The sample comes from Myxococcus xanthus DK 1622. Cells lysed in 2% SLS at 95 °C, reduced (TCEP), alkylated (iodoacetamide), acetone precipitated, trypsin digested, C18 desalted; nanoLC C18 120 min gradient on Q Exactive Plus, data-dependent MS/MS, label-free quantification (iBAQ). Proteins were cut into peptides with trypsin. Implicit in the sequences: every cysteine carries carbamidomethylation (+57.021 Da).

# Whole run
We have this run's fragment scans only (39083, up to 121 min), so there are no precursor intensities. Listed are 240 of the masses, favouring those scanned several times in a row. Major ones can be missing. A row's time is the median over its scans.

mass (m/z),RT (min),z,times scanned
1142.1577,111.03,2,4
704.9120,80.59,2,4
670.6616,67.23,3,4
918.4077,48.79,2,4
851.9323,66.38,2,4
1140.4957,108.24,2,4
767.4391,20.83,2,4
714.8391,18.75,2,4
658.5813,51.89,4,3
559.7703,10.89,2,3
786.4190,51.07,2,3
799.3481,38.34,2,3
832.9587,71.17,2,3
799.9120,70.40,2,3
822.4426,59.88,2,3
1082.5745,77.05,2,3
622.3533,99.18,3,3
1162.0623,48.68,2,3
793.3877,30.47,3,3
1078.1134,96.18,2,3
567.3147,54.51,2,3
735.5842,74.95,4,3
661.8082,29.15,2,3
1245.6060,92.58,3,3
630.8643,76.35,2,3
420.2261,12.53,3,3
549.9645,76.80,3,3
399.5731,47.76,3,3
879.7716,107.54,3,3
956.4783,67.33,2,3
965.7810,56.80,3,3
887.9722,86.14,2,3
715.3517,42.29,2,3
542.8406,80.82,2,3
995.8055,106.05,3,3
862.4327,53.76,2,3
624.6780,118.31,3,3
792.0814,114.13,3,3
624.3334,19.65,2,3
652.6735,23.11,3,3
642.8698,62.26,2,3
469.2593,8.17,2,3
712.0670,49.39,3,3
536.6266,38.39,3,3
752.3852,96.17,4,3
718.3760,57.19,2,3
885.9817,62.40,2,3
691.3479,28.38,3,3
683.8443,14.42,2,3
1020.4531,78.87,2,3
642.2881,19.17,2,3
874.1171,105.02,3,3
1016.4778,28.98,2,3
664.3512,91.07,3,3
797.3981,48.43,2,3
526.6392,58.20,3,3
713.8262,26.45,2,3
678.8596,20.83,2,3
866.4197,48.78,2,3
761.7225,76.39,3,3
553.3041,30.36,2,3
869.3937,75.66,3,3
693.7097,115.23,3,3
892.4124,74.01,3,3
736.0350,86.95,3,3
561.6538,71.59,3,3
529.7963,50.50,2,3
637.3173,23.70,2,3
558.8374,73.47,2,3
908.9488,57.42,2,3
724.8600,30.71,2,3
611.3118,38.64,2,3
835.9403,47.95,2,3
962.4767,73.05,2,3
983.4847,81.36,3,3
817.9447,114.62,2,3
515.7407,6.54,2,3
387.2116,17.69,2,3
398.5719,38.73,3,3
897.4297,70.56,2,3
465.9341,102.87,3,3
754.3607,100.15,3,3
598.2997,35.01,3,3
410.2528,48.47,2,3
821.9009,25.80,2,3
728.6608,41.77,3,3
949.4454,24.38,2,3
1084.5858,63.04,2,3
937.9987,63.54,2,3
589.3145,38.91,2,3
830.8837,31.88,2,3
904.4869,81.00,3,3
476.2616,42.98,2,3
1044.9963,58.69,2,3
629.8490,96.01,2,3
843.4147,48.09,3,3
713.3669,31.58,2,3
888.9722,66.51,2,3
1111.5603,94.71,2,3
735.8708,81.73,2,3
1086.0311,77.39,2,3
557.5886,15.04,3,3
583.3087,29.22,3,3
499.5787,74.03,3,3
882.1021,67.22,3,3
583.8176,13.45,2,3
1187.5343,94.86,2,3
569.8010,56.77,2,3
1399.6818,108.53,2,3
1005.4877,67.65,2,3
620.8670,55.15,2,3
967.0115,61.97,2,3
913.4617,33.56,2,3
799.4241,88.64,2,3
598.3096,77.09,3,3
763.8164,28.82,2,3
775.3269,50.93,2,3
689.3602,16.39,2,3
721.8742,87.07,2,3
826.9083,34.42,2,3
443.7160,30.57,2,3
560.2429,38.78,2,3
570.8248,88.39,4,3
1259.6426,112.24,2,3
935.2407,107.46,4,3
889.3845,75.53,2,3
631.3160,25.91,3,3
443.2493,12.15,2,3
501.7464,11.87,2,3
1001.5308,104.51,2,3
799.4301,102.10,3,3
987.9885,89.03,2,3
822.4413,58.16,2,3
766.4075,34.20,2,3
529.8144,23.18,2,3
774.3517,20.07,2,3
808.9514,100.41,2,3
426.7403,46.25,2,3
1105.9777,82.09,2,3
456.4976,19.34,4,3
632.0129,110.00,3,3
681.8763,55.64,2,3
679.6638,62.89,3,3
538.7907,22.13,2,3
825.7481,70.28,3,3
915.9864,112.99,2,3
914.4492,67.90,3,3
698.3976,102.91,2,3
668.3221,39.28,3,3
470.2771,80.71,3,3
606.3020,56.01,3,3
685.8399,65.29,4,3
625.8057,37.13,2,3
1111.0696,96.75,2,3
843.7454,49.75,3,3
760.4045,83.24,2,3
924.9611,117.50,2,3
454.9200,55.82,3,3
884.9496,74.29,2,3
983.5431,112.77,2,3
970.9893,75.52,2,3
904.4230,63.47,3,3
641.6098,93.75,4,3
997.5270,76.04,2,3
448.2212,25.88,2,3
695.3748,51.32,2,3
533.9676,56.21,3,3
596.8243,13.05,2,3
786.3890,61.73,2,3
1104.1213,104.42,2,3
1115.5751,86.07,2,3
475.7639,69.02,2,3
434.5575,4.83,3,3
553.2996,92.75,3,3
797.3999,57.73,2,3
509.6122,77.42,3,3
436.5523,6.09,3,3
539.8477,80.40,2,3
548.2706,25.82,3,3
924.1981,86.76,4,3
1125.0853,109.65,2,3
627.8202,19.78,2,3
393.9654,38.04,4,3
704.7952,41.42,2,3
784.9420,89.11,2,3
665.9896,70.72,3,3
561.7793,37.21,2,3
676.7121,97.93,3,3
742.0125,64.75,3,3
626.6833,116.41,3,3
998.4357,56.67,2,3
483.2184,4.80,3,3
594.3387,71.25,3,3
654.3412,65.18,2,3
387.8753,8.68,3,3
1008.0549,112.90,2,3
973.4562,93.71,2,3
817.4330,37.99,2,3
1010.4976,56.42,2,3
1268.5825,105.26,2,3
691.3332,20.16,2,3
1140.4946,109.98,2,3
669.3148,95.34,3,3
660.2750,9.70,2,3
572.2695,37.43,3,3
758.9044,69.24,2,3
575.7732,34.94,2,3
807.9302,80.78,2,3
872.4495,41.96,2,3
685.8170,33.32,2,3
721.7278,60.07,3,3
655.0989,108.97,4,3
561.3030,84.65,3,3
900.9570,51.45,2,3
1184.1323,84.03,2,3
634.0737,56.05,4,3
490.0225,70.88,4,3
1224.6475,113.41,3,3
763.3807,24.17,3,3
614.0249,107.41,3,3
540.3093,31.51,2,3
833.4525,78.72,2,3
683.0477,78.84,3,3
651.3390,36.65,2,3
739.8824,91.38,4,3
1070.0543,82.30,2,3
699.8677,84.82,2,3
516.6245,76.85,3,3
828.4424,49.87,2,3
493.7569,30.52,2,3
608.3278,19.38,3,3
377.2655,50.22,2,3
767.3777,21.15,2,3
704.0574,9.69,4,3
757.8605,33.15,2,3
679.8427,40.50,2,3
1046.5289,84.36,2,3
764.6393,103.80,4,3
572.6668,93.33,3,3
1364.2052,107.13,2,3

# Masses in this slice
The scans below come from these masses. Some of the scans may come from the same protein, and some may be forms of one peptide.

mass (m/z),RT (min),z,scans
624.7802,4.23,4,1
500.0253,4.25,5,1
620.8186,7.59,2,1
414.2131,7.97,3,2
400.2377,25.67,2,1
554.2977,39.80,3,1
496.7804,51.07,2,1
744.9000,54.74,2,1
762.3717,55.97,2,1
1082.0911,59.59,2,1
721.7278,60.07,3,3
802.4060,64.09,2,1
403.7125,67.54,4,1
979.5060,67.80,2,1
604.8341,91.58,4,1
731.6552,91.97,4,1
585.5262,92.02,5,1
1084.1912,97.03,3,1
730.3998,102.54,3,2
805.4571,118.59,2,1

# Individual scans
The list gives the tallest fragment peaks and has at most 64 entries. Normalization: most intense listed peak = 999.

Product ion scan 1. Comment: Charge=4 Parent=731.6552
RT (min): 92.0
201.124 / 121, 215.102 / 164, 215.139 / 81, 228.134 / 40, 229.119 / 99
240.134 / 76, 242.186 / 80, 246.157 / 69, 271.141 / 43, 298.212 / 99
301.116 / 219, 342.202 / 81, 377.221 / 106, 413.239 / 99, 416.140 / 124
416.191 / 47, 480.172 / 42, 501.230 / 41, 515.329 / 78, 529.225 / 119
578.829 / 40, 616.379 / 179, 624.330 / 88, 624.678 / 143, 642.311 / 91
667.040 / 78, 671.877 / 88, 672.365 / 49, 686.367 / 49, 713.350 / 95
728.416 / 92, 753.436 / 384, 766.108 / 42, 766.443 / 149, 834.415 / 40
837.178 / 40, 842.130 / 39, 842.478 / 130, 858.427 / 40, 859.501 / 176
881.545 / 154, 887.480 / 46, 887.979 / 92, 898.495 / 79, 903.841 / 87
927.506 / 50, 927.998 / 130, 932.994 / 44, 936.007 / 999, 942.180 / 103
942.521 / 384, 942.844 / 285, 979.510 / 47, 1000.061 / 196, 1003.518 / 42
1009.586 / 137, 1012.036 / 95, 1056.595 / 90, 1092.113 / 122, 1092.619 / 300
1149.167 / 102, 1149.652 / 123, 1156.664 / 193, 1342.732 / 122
Peptide matches:
1. VDGQDLLALKPGFNIWFQKHTLNLR (prob. 99%)
From: Porin (MXAN_5855, Q1D031)
Ion assignments:
201.124 DL-CO internal
215.102 b2
215.139 TL internal
228.134 NI internal
229.119 DL internal
242.186 LK internal
298.212 LLA internal
301.116 DGQ internal
342.202 DLL internal
377.221 y6++
413.239 DLLA internal
416.140 DGQD internal
416.191 PGFN internal
515.329 y4
578.829 y9++
616.379 y5
667.040 y16+++
671.877 y10++
728.416 y11++
753.436 y6
766.108 y19+++
887.480 y14++
887.979 y14++ 13C
903.841 y23+++
927.506 y15-NH3++
936.007 y15++
942.180 y24+++
1000.061 y16++
1009.586 y8
1056.595 y17++
1092.113 y18++
1092.619 y18++ 13C
1156.664 y9
1342.732 y10

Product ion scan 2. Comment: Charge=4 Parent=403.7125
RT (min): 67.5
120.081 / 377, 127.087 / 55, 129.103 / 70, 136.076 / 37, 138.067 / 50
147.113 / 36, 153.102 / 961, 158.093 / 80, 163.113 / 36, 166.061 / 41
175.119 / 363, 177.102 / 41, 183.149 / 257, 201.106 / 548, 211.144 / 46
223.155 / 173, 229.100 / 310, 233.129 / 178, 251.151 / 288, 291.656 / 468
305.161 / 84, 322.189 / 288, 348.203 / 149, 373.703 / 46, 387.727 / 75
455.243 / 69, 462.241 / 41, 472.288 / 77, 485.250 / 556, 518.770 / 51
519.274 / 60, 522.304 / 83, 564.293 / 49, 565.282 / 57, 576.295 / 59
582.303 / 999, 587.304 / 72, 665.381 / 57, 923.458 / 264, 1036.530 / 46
Peptide matches:
1. PMPLHLGFHPYFR (prob. 99%)
From: Aldose 1-epimerase family protein (MXAN_5892, Q1CZZ4)
Ion assignments:
120.081 imm F
136.076 imm Y
158.093 y1-NH3
175.119 y1
183.149 PL-CO internal
201.106 a2
211.144 PL internal
223.155 LH-CO internal
229.100 b2
251.151 LH internal
291.656 y4++
305.161 y2-NH3
322.189 y2
348.203 PLH internal
373.703 b7++
455.243 HLGF internal
485.250 y3
518.770 y8++
519.274 y8++ 13C
564.293 b10++
565.282 y4-NH3
576.295 b5
582.303 y4
587.304 y9++
665.381 PLHLGF internal
923.458 y7
1036.530 y8

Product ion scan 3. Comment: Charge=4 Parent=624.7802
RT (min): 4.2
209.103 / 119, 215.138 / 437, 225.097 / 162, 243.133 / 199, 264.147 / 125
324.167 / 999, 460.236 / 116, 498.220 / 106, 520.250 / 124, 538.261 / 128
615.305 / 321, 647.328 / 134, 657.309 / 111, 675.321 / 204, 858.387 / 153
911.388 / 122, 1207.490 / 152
Peptide matches:
1. LEAHSHPPGEHGHDHGGEPGHPAH (prob. 90%)
From: Uncharacterized protein (MXAN_6625, Q1CXY0)
Ion assignments:
209.103 y2-H2O
215.138 a2
225.097 HS internal
243.133 b2
324.167 y3
498.220 y10++
520.250 b5-H2O
538.261 b5
615.305 y6
647.328 a6
657.309 b6-H2O
675.321 b6
858.387 y9
911.388 y18++

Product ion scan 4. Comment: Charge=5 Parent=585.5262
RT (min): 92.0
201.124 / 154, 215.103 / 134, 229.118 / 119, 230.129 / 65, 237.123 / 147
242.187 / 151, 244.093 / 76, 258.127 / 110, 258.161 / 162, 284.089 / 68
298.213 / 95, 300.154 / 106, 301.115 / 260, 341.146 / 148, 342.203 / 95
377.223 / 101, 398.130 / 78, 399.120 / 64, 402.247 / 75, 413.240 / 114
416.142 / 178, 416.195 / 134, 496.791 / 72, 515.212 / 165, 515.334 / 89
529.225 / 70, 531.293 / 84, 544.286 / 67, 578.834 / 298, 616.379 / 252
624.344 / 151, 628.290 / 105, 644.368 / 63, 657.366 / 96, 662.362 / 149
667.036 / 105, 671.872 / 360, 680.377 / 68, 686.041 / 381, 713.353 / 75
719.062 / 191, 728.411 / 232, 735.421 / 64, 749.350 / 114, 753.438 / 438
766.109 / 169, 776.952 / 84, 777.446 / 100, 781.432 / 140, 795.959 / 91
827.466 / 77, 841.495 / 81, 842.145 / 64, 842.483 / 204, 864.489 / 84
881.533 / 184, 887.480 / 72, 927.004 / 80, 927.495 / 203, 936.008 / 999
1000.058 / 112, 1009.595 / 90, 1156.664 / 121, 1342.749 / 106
The same neutral mass as scan 1, at another charge and at about the same time. The peaks in common include scan 1's y10, y10++, y11++, y14++, y15++, y16++, y16+++ and y19+++.
Peptide matches:
1. VDGQDLLALKPGFNIWFQKHTLNLR (prob. 99%)
From: Porin (MXAN_5855, Q1D031)
Ion assignments:
201.124 DL-CO internal
215.103 b2
229.118 DL internal
242.187 LK internal
244.093 QD internal
298.213 LLA internal
301.115 DGQ internal
342.203 DLL internal
377.223 y6++
402.247 y3
413.240 DLLA internal
416.142 DGQD internal
416.195 PGFN internal
496.791 y8-NH3++
515.212 b5
515.334 y4
578.834 y9++
616.379 y5
624.344 y15+++
628.290 b6
667.036 y16+++
671.872 y10++
728.411 y11++
735.421 y6-H2O
753.438 y6
766.109 y19+++
842.145 y21+++
881.533 y7
887.480 y14++
927.004 y15-H2O++
927.495 y15-NH3++
936.008 y15++
1000.058 y16++
1009.595 y8
1156.664 y9
1342.749 y10

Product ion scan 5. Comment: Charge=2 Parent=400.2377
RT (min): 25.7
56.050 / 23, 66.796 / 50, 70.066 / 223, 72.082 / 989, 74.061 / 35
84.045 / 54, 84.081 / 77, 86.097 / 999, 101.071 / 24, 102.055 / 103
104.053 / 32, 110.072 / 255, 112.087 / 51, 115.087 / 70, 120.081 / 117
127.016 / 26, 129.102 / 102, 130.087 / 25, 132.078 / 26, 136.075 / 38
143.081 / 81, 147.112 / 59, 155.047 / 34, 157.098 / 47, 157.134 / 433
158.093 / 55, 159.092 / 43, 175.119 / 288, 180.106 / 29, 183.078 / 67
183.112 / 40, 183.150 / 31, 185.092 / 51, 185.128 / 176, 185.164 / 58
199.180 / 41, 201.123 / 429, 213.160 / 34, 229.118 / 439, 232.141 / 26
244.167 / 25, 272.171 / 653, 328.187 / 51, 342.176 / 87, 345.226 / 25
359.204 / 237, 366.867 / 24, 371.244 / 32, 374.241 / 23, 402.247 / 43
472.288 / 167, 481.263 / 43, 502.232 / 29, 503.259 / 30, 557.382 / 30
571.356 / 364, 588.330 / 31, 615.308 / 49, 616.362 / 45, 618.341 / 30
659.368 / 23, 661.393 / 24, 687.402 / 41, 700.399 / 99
Peptide matches:
1. VEVLPSR (prob. 65%)
2. VEVIPSR (prob. 30%)
Mass alone cannot separate the I and L versions.
From: Aldose 1-epimerase family protein (MXAN_5892, Q1CZZ4)
Ion assignments (first sequence):
70.066 imm P
72.082 imm V
84.045 imm E-H2O
86.097 imm L/I
102.055 imm E
112.087 imm R-NH3
157.098 PS-CO internal
158.093 y1-NH3
175.119 y1
185.092 PS internal
185.164 VL-CO internal
201.123 a2
213.160 VL internal
229.118 b2
328.187 b3
342.176 y3-NH3
359.204 y3
472.288 y4
571.356 y5
700.399 y6

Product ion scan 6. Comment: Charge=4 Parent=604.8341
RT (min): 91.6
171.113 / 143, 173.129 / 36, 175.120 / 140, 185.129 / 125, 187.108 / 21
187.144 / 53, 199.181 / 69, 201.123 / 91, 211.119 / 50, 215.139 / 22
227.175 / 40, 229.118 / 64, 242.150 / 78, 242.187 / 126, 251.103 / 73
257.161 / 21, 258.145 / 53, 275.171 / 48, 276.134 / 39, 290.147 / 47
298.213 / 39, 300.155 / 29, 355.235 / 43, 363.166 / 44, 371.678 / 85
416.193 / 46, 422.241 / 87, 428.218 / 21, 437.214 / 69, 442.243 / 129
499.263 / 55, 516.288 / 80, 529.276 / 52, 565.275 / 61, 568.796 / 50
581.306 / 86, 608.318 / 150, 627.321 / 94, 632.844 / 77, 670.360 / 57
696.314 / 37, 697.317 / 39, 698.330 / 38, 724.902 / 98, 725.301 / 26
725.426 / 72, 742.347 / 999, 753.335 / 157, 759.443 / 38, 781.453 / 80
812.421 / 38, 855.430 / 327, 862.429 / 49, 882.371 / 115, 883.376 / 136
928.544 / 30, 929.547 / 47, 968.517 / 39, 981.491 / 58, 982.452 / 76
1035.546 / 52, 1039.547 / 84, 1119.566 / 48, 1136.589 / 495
Peptide matches:
1. ARVDGQDLLALKPGFNIWFQK (prob. 99%)
From: Porin (MXAN_5855, Q1D031)
Ion assignments:
185.129 LA internal
199.181 LL-CO internal
201.123 DL-CO internal
211.119 b2-NH3
227.175 LL internal
229.118 DL internal
242.187 LK internal
257.161 y2-H2O
258.145 y2-NH3
275.171 y2
276.134 FQ internal
298.213 LLA internal
363.166 b7-NH3++
371.678 b7++
416.193 PGFN internal
422.241 y3
428.218 b8++
442.243 b4
499.263 b5
529.276 PGFNI internal
568.796 y9++
608.318 y4
627.321 b6
632.844 y10++
724.902 y12++
742.347 b7
781.453 y13++
855.430 b8
968.517 b9
1039.547 b10
1119.566 y9-NH3
1136.589 y9
Looks chimeric with: GLETTLDVVEGMQFDR/3 at m/z 603.96, with b2 171.113, y1 175.120, y2 290.147, b3 300.155, y3 437.214, y4 565.275, y5 696.314, y6 753.335, y7 882.371

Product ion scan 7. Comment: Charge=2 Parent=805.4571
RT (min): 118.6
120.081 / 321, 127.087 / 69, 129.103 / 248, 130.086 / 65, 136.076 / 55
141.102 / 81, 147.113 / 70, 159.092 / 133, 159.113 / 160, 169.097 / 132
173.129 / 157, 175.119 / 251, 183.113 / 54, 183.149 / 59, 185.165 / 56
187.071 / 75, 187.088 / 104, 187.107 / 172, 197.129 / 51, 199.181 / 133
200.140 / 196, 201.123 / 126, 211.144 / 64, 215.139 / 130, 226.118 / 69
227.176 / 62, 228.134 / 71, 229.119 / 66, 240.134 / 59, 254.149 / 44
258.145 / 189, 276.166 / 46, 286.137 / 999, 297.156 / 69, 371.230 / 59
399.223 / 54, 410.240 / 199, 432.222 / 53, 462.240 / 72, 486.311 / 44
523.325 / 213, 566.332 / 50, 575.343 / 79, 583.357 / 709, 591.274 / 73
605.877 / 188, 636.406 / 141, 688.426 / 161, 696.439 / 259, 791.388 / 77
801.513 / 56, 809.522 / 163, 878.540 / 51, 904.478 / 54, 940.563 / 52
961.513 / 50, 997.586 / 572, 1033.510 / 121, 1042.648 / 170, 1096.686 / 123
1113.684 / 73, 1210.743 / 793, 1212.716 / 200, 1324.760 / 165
Peptide matches:
1. VWIDVGMLLPPLTR (prob. 99%)
From: Porin (MXAN_5855, Q1D031)
Ion assignments:
159.092 imm W
175.119 y1
276.166 y2
566.332 y5-NH3
583.357 y5
696.439 y6
809.522 y7
940.563 y8
997.586 y9
1324.760 y12

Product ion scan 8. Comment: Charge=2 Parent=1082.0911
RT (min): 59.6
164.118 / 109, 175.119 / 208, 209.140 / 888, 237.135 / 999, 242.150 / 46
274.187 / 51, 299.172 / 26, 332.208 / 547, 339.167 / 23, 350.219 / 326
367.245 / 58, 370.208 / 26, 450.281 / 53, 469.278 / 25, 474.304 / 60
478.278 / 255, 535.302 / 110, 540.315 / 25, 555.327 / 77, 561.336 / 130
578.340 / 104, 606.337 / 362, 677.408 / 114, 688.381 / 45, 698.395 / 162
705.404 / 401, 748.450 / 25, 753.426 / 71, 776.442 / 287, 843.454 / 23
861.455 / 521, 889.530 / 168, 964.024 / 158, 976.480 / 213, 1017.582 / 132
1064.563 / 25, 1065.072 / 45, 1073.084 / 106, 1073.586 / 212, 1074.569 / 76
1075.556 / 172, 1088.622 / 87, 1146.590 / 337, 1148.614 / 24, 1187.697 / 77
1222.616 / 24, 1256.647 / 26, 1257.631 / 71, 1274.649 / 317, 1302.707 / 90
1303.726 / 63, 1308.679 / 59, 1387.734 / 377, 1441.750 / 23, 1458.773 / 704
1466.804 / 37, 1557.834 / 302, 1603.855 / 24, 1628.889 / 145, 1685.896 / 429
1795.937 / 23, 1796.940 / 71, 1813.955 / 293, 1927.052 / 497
Peptide matches:
1. HVLQGAVALQAVDYHSSLVR (prob. 99%)
From: Porin (MXAN_5855, Q1D031)
Ion assignments:
175.119 y1
209.140 a2
237.135 b2
242.150 LQ internal
274.187 y2
299.172 LQG internal
332.208 b3-H2O
350.219 b3
370.208 LQGA internal
450.281 a4
474.304 y4
478.278 b4
535.302 b5
561.336 y5
578.340 a6
606.337 b6
677.408 a7
688.381 b7-NH3
698.395 y6
705.404 b7
748.450 a8
776.442 b8
843.454 y16++
861.455 y7
889.530 b9
964.024 y18++
976.480 y8
1017.582 b10
1073.084 precursor-H2O++
1073.586 precursor-H2O++ 13C
1075.556 y9
1088.622 b11
1146.590 y10
1187.697 b12
1256.647 y11-H2O
1257.631 y11-NH3
1274.649 y11
1302.707 b13
1387.734 y12
1441.750 y13-NH3
1458.773 y13
1557.834 y14
1628.889 y15
1685.896 y16
1795.937 y17-H2O
1796.940 y17-NH3
1813.955 y17
1927.052 y18

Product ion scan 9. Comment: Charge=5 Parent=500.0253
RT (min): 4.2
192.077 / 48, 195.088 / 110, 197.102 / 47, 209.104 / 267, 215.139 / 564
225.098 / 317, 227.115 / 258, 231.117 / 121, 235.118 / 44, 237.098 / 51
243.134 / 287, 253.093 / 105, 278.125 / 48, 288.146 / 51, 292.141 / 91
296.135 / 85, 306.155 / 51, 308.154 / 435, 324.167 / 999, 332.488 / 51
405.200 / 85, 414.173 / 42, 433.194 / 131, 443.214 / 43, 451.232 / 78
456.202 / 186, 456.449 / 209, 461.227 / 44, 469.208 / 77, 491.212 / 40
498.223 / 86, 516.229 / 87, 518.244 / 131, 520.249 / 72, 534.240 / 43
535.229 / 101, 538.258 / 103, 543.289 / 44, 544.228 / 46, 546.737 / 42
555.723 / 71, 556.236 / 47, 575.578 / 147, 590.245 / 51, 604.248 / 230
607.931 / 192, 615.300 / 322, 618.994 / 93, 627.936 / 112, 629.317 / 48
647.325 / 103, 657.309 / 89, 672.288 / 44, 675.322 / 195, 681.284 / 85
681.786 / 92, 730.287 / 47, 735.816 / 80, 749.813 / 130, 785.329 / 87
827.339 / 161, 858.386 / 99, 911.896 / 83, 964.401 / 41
The same neutral mass as scan 3, in a different charge state and at about the same time. The peaks in common include that scan's b2, b5, b6, y3, y6, y9 and y10++.
Peptide matches:
1. LEAHSHPPGEHGHDHGGEPGHPAH (prob. 99%)
From: Uncharacterized protein (MXAN_6625, Q1CXY0)
Ion assignments:
195.088 HG internal
197.102 HS-CO internal
209.104 y2-H2O
215.139 a2
225.098 HS internal
227.115 y2
231.117 y4++
235.118 HP internal
243.134 b2
253.093 HD internal
278.125 AHS-H2O internal
292.141 PGH internal
296.135 AHS internal
306.155 y3-H2O
308.154 y6++
324.167 y3
332.488 y10+++
433.194 AHSH internal
443.214 y4-H2O
451.232 b4
461.227 y4
498.223 y10++
518.244 y5
520.249 b5-H2O
538.258 b5
546.737 y11-H2O++
575.578 y17+++
607.931 y18+++
615.300 y6
627.936 b18+++
647.325 a6
657.309 b6-H2O
675.322 b6
858.386 y9

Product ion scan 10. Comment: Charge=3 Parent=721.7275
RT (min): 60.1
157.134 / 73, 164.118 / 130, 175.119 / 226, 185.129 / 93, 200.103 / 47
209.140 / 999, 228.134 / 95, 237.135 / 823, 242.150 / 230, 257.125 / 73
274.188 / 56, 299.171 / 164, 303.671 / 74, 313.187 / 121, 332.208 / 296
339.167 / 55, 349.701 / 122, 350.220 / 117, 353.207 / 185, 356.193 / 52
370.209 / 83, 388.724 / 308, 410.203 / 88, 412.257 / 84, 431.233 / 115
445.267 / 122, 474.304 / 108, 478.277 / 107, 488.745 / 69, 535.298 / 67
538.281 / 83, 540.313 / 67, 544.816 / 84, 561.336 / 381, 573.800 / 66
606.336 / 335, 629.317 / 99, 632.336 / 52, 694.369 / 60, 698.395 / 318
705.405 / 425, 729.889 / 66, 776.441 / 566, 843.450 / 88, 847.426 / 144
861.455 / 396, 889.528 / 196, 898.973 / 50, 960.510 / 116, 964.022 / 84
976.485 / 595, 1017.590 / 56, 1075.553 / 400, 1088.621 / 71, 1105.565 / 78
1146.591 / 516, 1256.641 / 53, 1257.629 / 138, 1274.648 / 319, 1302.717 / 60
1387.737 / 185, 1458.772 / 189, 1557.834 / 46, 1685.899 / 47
Same neutral mass as scan 8, in a different charge state and at about the same time. Shared peaks include scan 8's y10, y11, y12, y13, y14, y16, y16++ and y18++.
Peptide matches:
1. HVLQGAVALQAVDYHSSLVR (prob. 99%)
From: Porin (MXAN_5855, Q1D031)
Ion assignments:
157.134 AL-CO internal
175.119 y1
185.129 AL internal
200.103 QA internal
209.140 a2
228.134 GAV internal
237.135 b2
242.150 LQ internal
257.125 QGA internal
274.188 y2
299.171 LQG internal
303.671 b6++
313.187 ALQ internal
332.208 b3-H2O
349.701 y6++
350.220 b3
353.207 b7++
356.193 QGAV internal
370.209 LQGA internal
388.724 b8++
412.257 VALQ internal
431.233 y7++
445.267 b9++
474.304 y4
478.277 b4
488.745 y8++
535.298 b5
538.281 y9++
544.816 b11++
561.336 y5
573.800 y10++
606.336 b6
629.317 y11-NH3++
694.369 y12++
698.395 y6
705.405 b7
729.889 y13++
776.441 b8
843.450 y16++
861.455 y7
889.528 b9
898.973 y17-NH3++
964.022 y18++
976.485 y8
1017.590 b10
1075.553 y9
1088.621 b11
1146.591 y10
1256.641 y11-H2O
1257.629 y11-NH3
1274.648 y11
1302.717 b13
1387.737 y12
1458.772 y13
1557.834 y14
1685.899 y16

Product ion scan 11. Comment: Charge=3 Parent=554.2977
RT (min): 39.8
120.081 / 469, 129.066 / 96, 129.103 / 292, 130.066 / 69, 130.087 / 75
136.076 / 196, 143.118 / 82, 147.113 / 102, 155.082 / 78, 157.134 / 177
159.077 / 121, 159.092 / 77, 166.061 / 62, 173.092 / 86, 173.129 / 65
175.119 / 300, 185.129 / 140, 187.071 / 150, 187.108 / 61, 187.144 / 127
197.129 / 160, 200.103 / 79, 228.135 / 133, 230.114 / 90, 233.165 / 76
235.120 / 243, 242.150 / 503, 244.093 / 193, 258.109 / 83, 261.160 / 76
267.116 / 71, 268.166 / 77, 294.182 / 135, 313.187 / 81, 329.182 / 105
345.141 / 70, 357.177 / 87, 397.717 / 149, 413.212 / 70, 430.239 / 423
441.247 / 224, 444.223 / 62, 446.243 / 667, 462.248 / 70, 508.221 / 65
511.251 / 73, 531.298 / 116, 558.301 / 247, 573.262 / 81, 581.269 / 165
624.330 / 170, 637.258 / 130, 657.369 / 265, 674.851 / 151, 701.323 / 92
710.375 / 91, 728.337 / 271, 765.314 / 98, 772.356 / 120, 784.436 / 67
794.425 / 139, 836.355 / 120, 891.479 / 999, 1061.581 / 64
Peptide matches:
1. GALATGEGLPHVQPGTR (prob. 99%)
From: Aldose 1-epimerase family protein (MXAN_5892, Q1CZZ4)
Ion assignments:
129.066 b2
155.082 PG internal
157.134 AL-CO internal
159.077 TG internal
173.092 AT internal
175.119 y1
185.129 AL internal
187.071 GE internal
228.135 VQ internal
230.114 ATG internal
235.120 PH internal
242.150 b3
244.093 GEG internal
268.166 GLP internal
313.187 b4
345.141 TGEG internal
357.177 GEGL internal
397.717 y7++
413.212 y4-NH3
430.239 y4
446.243 y8++
462.248 PHVQ internal
531.298 y10++
558.301 y5
624.330 y12++
657.369 y6
674.851 y13++
710.375 y14++
794.425 y7
891.479 y8
1061.581 y10
Looks chimeric with: SHGVAEFVAQEEM(ox)GR/3 at m/z 554.92, with y4 508.221, b6 581.269, y5 637.258, b7 728.337, y6 765.314, y7 836.355

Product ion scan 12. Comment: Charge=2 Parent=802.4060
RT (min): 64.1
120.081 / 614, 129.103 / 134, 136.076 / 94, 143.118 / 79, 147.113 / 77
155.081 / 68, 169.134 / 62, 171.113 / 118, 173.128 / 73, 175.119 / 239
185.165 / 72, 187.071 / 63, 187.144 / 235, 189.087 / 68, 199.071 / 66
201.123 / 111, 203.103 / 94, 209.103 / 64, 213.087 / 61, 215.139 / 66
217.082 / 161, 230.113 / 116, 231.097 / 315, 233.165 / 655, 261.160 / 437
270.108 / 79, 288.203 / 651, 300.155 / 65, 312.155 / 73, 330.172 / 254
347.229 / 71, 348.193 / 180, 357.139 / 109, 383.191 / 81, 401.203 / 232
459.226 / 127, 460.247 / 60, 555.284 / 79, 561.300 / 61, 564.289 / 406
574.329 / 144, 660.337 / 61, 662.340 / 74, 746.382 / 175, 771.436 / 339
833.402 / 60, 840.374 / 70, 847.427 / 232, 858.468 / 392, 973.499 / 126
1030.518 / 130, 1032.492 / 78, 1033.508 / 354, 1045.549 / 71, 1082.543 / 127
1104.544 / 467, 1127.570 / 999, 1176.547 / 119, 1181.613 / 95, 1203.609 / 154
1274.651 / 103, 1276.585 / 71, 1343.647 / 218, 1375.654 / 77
Peptide matches:
1. TEVAVAWTGDISQAR (prob. 99%)
From: Porin (MXAN_5855, Q1D031)
Ion assignments:
175.119 y1
203.103 a2
213.087 b2-H2O
231.097 b2
300.155 EVA internal
312.155 b3-H2O
383.191 b4-H2O
401.203 b4
574.329 y5
746.382 y7
847.427 y8
1033.508 y9
1104.544 y10
1203.609 y11
1274.651 y12

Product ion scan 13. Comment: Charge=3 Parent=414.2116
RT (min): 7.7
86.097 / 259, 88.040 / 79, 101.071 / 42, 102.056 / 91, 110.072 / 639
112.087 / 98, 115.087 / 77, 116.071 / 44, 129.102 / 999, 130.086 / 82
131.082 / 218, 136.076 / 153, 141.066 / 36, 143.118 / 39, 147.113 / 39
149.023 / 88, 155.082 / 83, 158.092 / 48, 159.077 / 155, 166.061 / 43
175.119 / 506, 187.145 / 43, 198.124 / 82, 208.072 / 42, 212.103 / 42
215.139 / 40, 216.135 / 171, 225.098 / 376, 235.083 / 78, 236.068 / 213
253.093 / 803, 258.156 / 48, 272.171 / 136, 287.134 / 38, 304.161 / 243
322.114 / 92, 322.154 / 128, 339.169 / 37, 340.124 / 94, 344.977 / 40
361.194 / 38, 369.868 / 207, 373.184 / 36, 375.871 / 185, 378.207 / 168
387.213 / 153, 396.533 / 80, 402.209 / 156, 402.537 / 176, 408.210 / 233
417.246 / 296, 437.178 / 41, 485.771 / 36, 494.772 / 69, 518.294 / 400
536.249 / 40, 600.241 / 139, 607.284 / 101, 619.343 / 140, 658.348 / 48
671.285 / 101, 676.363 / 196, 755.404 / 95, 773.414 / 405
Peptide matches:
1. DHSKPGTTLER (prob. 90%)
From: Aldose 1-epimerase family protein (MXAN_5892, Q1CZZ4)
Ion assignments:
86.097 imm L/I
88.040 a1
102.056 imm E
110.072 imm H
112.087 imm R-NH3
131.082 GT-CO internal
141.066 GT-H2O internal
155.082 PG internal
158.092 y1-NH3
159.077 GT internal
175.119 y1
187.145 TL-CO internal
198.124 SK-H2O internal
215.139 TL internal
216.135 SK internal
225.098 a2
235.083 b2-H2O
253.093 b2
287.134 y2-NH3
304.161 y2
322.114 b3-H2O
340.124 b3
375.871 y10+++
378.207 y7-H2O++
387.213 y7++
408.210 precursor-H2O+++
417.246 y3
485.771 y9-H2O++
494.772 y9++
518.294 y4
619.343 y5
658.348 y6-H2O
676.363 y6
755.404 y7-H2O
773.414 y7

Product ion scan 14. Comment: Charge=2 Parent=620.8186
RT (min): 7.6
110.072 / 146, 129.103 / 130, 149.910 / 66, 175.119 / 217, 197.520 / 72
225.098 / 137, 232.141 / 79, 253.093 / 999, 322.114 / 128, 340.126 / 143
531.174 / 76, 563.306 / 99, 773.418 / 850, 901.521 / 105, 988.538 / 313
Same neutral mass as scan 13, at another charge and at about the same time. Recurring here: scan 13's b2, b3, y1 and y7.
Peptide matches:
1. DHSKPGTTLER (prob. 99%)
From: Aldose 1-epimerase family protein (MXAN_5892, Q1CZZ4)
Ion assignments:
110.072 imm H
175.119 y1
225.098 a2
253.093 b2
322.114 b3-H2O
340.126 b3
563.306 y10++
773.418 y7
901.521 y8
988.538 y9

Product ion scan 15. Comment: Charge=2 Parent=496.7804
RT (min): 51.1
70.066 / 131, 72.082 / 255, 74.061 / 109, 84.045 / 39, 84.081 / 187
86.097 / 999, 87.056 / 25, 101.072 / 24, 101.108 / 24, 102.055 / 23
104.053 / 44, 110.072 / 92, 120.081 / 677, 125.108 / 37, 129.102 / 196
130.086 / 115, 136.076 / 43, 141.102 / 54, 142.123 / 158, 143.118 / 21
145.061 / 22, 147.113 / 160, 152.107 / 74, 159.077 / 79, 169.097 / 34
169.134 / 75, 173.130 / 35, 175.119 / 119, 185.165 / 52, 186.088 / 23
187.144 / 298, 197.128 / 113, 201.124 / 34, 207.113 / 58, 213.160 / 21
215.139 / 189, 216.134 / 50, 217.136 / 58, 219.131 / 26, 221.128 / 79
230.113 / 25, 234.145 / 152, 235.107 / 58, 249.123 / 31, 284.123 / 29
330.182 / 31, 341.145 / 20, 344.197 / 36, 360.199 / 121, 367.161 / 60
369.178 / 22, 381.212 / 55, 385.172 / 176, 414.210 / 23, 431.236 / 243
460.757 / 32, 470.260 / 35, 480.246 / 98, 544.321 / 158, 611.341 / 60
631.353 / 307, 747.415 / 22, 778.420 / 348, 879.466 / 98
Peptide matches:
1. LTFSLAGQR (prob. 99%)
From: Aldose 1-epimerase family protein (MXAN_5892, Q1CZZ4)
Ion assignments:
74.061 imm T
84.045 imm Q-NH3
86.097 imm L/I
101.072 imm Q
120.081 imm F
173.130 SL-CO internal
175.119 y1
186.088 GQ internal
187.144 a2
197.128 b2-H2O
201.124 SL internal
207.113 FS-CO internal
215.139 b2
221.128 TF-CO internal
235.107 FS internal
249.123 TF internal
344.197 b3-H2O
360.199 y3
414.210 y4-NH3
431.236 y4
544.321 y5
631.353 y6
778.420 y7
879.466 y8

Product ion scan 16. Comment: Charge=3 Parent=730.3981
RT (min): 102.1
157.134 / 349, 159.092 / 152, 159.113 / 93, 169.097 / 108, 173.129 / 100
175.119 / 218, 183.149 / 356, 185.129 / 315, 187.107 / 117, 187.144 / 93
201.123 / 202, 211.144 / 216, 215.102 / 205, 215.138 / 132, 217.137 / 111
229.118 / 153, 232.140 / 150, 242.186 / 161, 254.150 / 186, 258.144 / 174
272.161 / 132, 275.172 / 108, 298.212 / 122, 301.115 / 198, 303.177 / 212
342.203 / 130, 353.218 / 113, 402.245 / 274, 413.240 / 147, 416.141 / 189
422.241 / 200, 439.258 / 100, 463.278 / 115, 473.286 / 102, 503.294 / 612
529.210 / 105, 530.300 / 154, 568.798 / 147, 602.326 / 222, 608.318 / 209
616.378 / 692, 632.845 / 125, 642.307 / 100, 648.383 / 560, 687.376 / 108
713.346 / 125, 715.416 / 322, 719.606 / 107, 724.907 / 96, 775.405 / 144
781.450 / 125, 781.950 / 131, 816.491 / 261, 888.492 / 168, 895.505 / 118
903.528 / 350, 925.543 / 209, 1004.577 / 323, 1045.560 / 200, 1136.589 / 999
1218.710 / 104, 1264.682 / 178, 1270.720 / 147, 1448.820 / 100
Relative to scan 6, this peptide measures about 227.13 Da lighter. Shared peaks include scan 6's y2, y3, y4, y9, y9++, y10++, y12++ and y13++. Shifted by that mass: scan 6's b4 to 215.102 (b2 here).
Peptide matches:
1. VDGQDLLALKPGFNIWFQK (prob. 99%)
From: Porin (MXAN_5855, Q1D031)
Ion assignments:
159.092 imm W
187.107 a2
215.102 b2
258.144 y2-NH3
275.172 y2
298.212 LLA internal
301.115 DGQ internal
342.203 DLL internal
413.240 DLLA internal
416.141 DGQD internal
422.241 y3
568.798 y9++
608.318 y4
632.845 y10++
724.907 y12++
781.450 y13++
781.950 y13++ 13C
895.505 y15++
1045.560 y18++
1136.589 y9
1264.682 y10
1448.820 y12
Looks chimeric with: ALSVNAGDEITLTSSLLTVAGR/3 at m/z 730.07, with y1 175.119, b2 185.129, y2 232.140, b3 272.161, y3 303.177, y4 402.245, y5 503.294, y6 616.378, y8 816.491, y9 903.528, y10 1004.577, y12 1218.710

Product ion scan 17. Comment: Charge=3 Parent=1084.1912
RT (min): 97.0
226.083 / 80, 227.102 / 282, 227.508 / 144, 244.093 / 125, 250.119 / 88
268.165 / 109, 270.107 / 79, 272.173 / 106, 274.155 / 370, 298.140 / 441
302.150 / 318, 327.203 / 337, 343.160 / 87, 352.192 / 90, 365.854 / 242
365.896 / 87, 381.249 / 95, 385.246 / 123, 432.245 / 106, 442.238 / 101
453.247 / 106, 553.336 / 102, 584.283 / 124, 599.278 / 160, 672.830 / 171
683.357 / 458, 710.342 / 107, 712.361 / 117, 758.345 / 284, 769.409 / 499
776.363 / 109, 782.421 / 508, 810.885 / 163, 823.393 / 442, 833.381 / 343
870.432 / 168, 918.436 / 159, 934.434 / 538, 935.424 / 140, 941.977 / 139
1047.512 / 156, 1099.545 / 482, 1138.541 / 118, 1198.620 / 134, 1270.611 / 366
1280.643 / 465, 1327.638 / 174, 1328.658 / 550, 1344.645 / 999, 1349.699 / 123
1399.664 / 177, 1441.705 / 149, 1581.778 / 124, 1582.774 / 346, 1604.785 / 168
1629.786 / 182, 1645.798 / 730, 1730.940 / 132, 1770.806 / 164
Peptide matches: unassigned

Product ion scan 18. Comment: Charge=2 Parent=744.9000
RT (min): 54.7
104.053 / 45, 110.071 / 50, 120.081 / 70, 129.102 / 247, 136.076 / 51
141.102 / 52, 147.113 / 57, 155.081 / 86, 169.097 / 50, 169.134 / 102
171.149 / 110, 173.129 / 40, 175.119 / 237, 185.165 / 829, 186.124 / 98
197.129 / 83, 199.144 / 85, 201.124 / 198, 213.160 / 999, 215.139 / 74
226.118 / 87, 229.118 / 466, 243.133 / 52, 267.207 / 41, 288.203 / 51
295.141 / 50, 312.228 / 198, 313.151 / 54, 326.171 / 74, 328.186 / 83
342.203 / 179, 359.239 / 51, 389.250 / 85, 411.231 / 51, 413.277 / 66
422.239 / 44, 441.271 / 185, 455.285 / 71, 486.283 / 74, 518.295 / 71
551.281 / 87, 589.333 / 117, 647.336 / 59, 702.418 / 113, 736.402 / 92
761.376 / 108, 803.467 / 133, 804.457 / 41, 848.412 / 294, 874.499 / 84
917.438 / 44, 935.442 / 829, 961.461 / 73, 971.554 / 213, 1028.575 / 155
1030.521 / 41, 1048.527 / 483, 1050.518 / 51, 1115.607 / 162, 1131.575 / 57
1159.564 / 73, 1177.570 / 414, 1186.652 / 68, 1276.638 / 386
Peptide matches:
1. LVVELSSNEETLR (prob. 99%)
From: Aldose 1-epimerase family protein (MXAN_5892, Q1CZZ4)
Ion assignments:
171.149 VV-CO internal
173.129 LS-CO internal
175.119 y1
185.165 a2
197.129 TL-H2O internal
199.144 VV internal
201.124 LS internal
213.160 b2
215.139 TL internal
229.118 VE internal
243.133 EL internal
288.203 y2
312.228 b3
328.186 VVE internal
342.203 VEL internal
389.250 y3
413.277 a4
441.271 b4
518.295 y4
647.336 y5
761.376 y6
848.412 y7
917.438 y8-H2O
935.442 y8
1030.521 y9-H2O
1048.527 y9
1159.564 y10-H2O
1177.570 y10
1276.638 y11

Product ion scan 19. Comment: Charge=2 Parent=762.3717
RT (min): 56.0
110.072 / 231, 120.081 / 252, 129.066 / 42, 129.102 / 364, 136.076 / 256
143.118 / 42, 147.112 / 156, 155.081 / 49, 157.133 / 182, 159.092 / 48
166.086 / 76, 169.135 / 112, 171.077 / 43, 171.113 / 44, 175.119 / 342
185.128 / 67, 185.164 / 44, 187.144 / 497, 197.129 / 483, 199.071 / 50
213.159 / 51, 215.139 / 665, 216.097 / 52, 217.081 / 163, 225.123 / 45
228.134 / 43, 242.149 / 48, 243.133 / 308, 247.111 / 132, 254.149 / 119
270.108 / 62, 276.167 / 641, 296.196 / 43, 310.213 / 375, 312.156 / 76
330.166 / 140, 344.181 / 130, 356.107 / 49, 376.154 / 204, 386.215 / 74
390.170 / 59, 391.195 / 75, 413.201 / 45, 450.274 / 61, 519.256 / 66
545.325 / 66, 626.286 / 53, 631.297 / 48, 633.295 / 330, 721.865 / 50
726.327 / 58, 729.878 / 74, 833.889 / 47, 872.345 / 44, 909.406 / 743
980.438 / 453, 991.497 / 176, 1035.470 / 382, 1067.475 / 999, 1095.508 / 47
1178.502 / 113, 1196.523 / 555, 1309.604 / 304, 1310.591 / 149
Peptide matches:
1. LTLESAFENQDTR (prob. 99%)
From: Aldose 1-epimerase family protein (MXAN_5892, Q1CZZ4)
Ion assignments:
120.081 imm F
175.119 y1
187.144 a2
197.129 b2-H2O
199.071 ES-H2O internal
215.139 b2
217.081 ES internal
225.123 LE-H2O internal
243.133 LE internal
276.167 y2
310.213 b3-H2O
312.156 LES-H2O internal
330.166 LES internal
344.181 TLE internal
391.195 y3
519.256 y4
633.295 y5
909.406 y7
980.438 y8
1067.475 y9
1178.502 y10-H2O
1196.523 y10
1309.604 y11

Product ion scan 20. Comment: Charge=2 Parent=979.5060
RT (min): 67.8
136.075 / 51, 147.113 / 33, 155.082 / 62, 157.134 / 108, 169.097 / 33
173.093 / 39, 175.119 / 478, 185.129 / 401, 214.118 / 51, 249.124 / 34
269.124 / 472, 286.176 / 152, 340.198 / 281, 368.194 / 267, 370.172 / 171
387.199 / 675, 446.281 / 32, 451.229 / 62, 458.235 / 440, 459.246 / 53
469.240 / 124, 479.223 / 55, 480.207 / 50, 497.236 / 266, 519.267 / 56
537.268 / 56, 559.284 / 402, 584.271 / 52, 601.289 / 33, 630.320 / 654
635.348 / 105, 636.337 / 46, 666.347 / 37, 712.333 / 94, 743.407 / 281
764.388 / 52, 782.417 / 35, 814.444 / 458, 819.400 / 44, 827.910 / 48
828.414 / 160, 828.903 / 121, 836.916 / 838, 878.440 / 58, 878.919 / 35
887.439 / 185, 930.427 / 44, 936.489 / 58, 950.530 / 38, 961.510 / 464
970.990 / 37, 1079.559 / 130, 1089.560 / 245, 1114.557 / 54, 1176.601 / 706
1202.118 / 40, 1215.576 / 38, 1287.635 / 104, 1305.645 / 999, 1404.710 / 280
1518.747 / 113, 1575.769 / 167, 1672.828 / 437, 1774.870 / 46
Peptide matches:
1. LATPGNVESQFALATAPDR (prob. 99%)
From: Hydrolase, alpha/beta fold family (MXAN_1436, Q1DCD0)
Ion assignments:
155.082 PG internal
157.134 a2
169.097 AP internal
173.093 AT internal
175.119 y1
185.129 b2
214.118 NV internal
269.124 PGN internal
286.176 b3
368.194 PGNV internal
370.172 y3-NH3
387.199 y3
458.235 y4
497.236 PGNVE internal
537.268 b6-NH3
559.284 y5
584.271 PGNVES internal
630.320 y6
635.348 b7-H2O
636.337 b7-NH3
743.407 y7
764.388 b8-H2O
814.444 y8
827.910 y16-H2O++
836.916 y16++
878.440 y17-H2O++
887.439 y17++
961.510 y9
970.990 precursor-NH3++
1089.560 y10
1176.601 y11
1287.635 y12-H2O
1305.645 y12
1404.710 y13
1518.747 y14
1575.769 y15
1672.828 y16

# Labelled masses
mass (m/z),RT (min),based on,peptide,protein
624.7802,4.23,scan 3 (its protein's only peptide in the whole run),LEAHSHPPGEHGHDHGGEPGHPAH,Uncharacterized protein (Q1CXY0) (rests on one peptide)
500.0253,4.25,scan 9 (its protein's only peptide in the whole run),LEAHSHPPGEHGHDHGGEPGHPAH,Uncharacterized protein (Q1CXY0) (rests on one peptide)
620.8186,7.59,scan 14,DHSKPGTTLER,Aldose 1-epimerase family protein (Q1CZZ4)
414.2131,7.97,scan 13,DHSKPGTTLER,Aldose 1-epimerase family protein (Q1CZZ4)
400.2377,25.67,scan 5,VEVLPSR (I or L uncertain),Aldose 1-epimerase family protein (Q1CZZ4)
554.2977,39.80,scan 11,GALATGEGLPHVQPGTR,Aldose 1-epimerase family protein (Q1CZZ4)
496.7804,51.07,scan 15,LTFSLAGQR,Aldose 1-epimerase family protein (Q1CZZ4)
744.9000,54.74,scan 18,LVVELSSNEETLR,Aldose 1-epimerase family protein (Q1CZZ4)
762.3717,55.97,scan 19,LTLESAFENQDTR,Aldose 1-epimerase family protein (Q1CZZ4)
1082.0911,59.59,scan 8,HVLQGAVALQAVDYHSSLVR,Porin (Q1D031)
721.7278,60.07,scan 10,HVLQGAVALQAVDYHSSLVR,Porin (Q1D031)
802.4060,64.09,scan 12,TEVAVAWTGDISQAR,Porin (Q1D031)
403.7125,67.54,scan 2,PMPLHLGFHPYFR,Aldose 1-epimerase family protein (Q1CZZ4)
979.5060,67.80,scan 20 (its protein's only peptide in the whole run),LATPGNVESQFALATAPDR,"Hydrolase, alpha/beta fold family (Q1DCD0) (rests on one peptide)"
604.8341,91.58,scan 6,ARVDGQDLLALKPGFNIWFQK,Porin (Q1D031)
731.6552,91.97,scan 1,VDGQDLLALKPGFNIWFQKHTLNLR,Porin (Q1D031)
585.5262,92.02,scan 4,VDGQDLLALKPGFNIWFQKHTLNLR,Porin (Q1D031)
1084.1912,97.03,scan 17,unknown,-
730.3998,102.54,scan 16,VDGQDLLALKPGFNIWFQK,Porin (Q1D031)
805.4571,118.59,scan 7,VWIDVGMLLPPLTR,Porin (Q1D031)

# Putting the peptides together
- Scans 1, 4, 6, 7, 8, 10, 12 and 16: 6 peptides of Porin (MXAN_5855, Q1D031). These scans cover residues 133-166 and 331-372 of its 385 residues.
- Scans 2, 5, 11, 13, 14, 15, 18 and 19: 7 peptides of Aldose 1-epimerase family protein (MXAN_5892, Q1CZZ4). These scans cover residues 23-29, 107-119, 129-163, 208-218 and 257-273 of its 282 residues.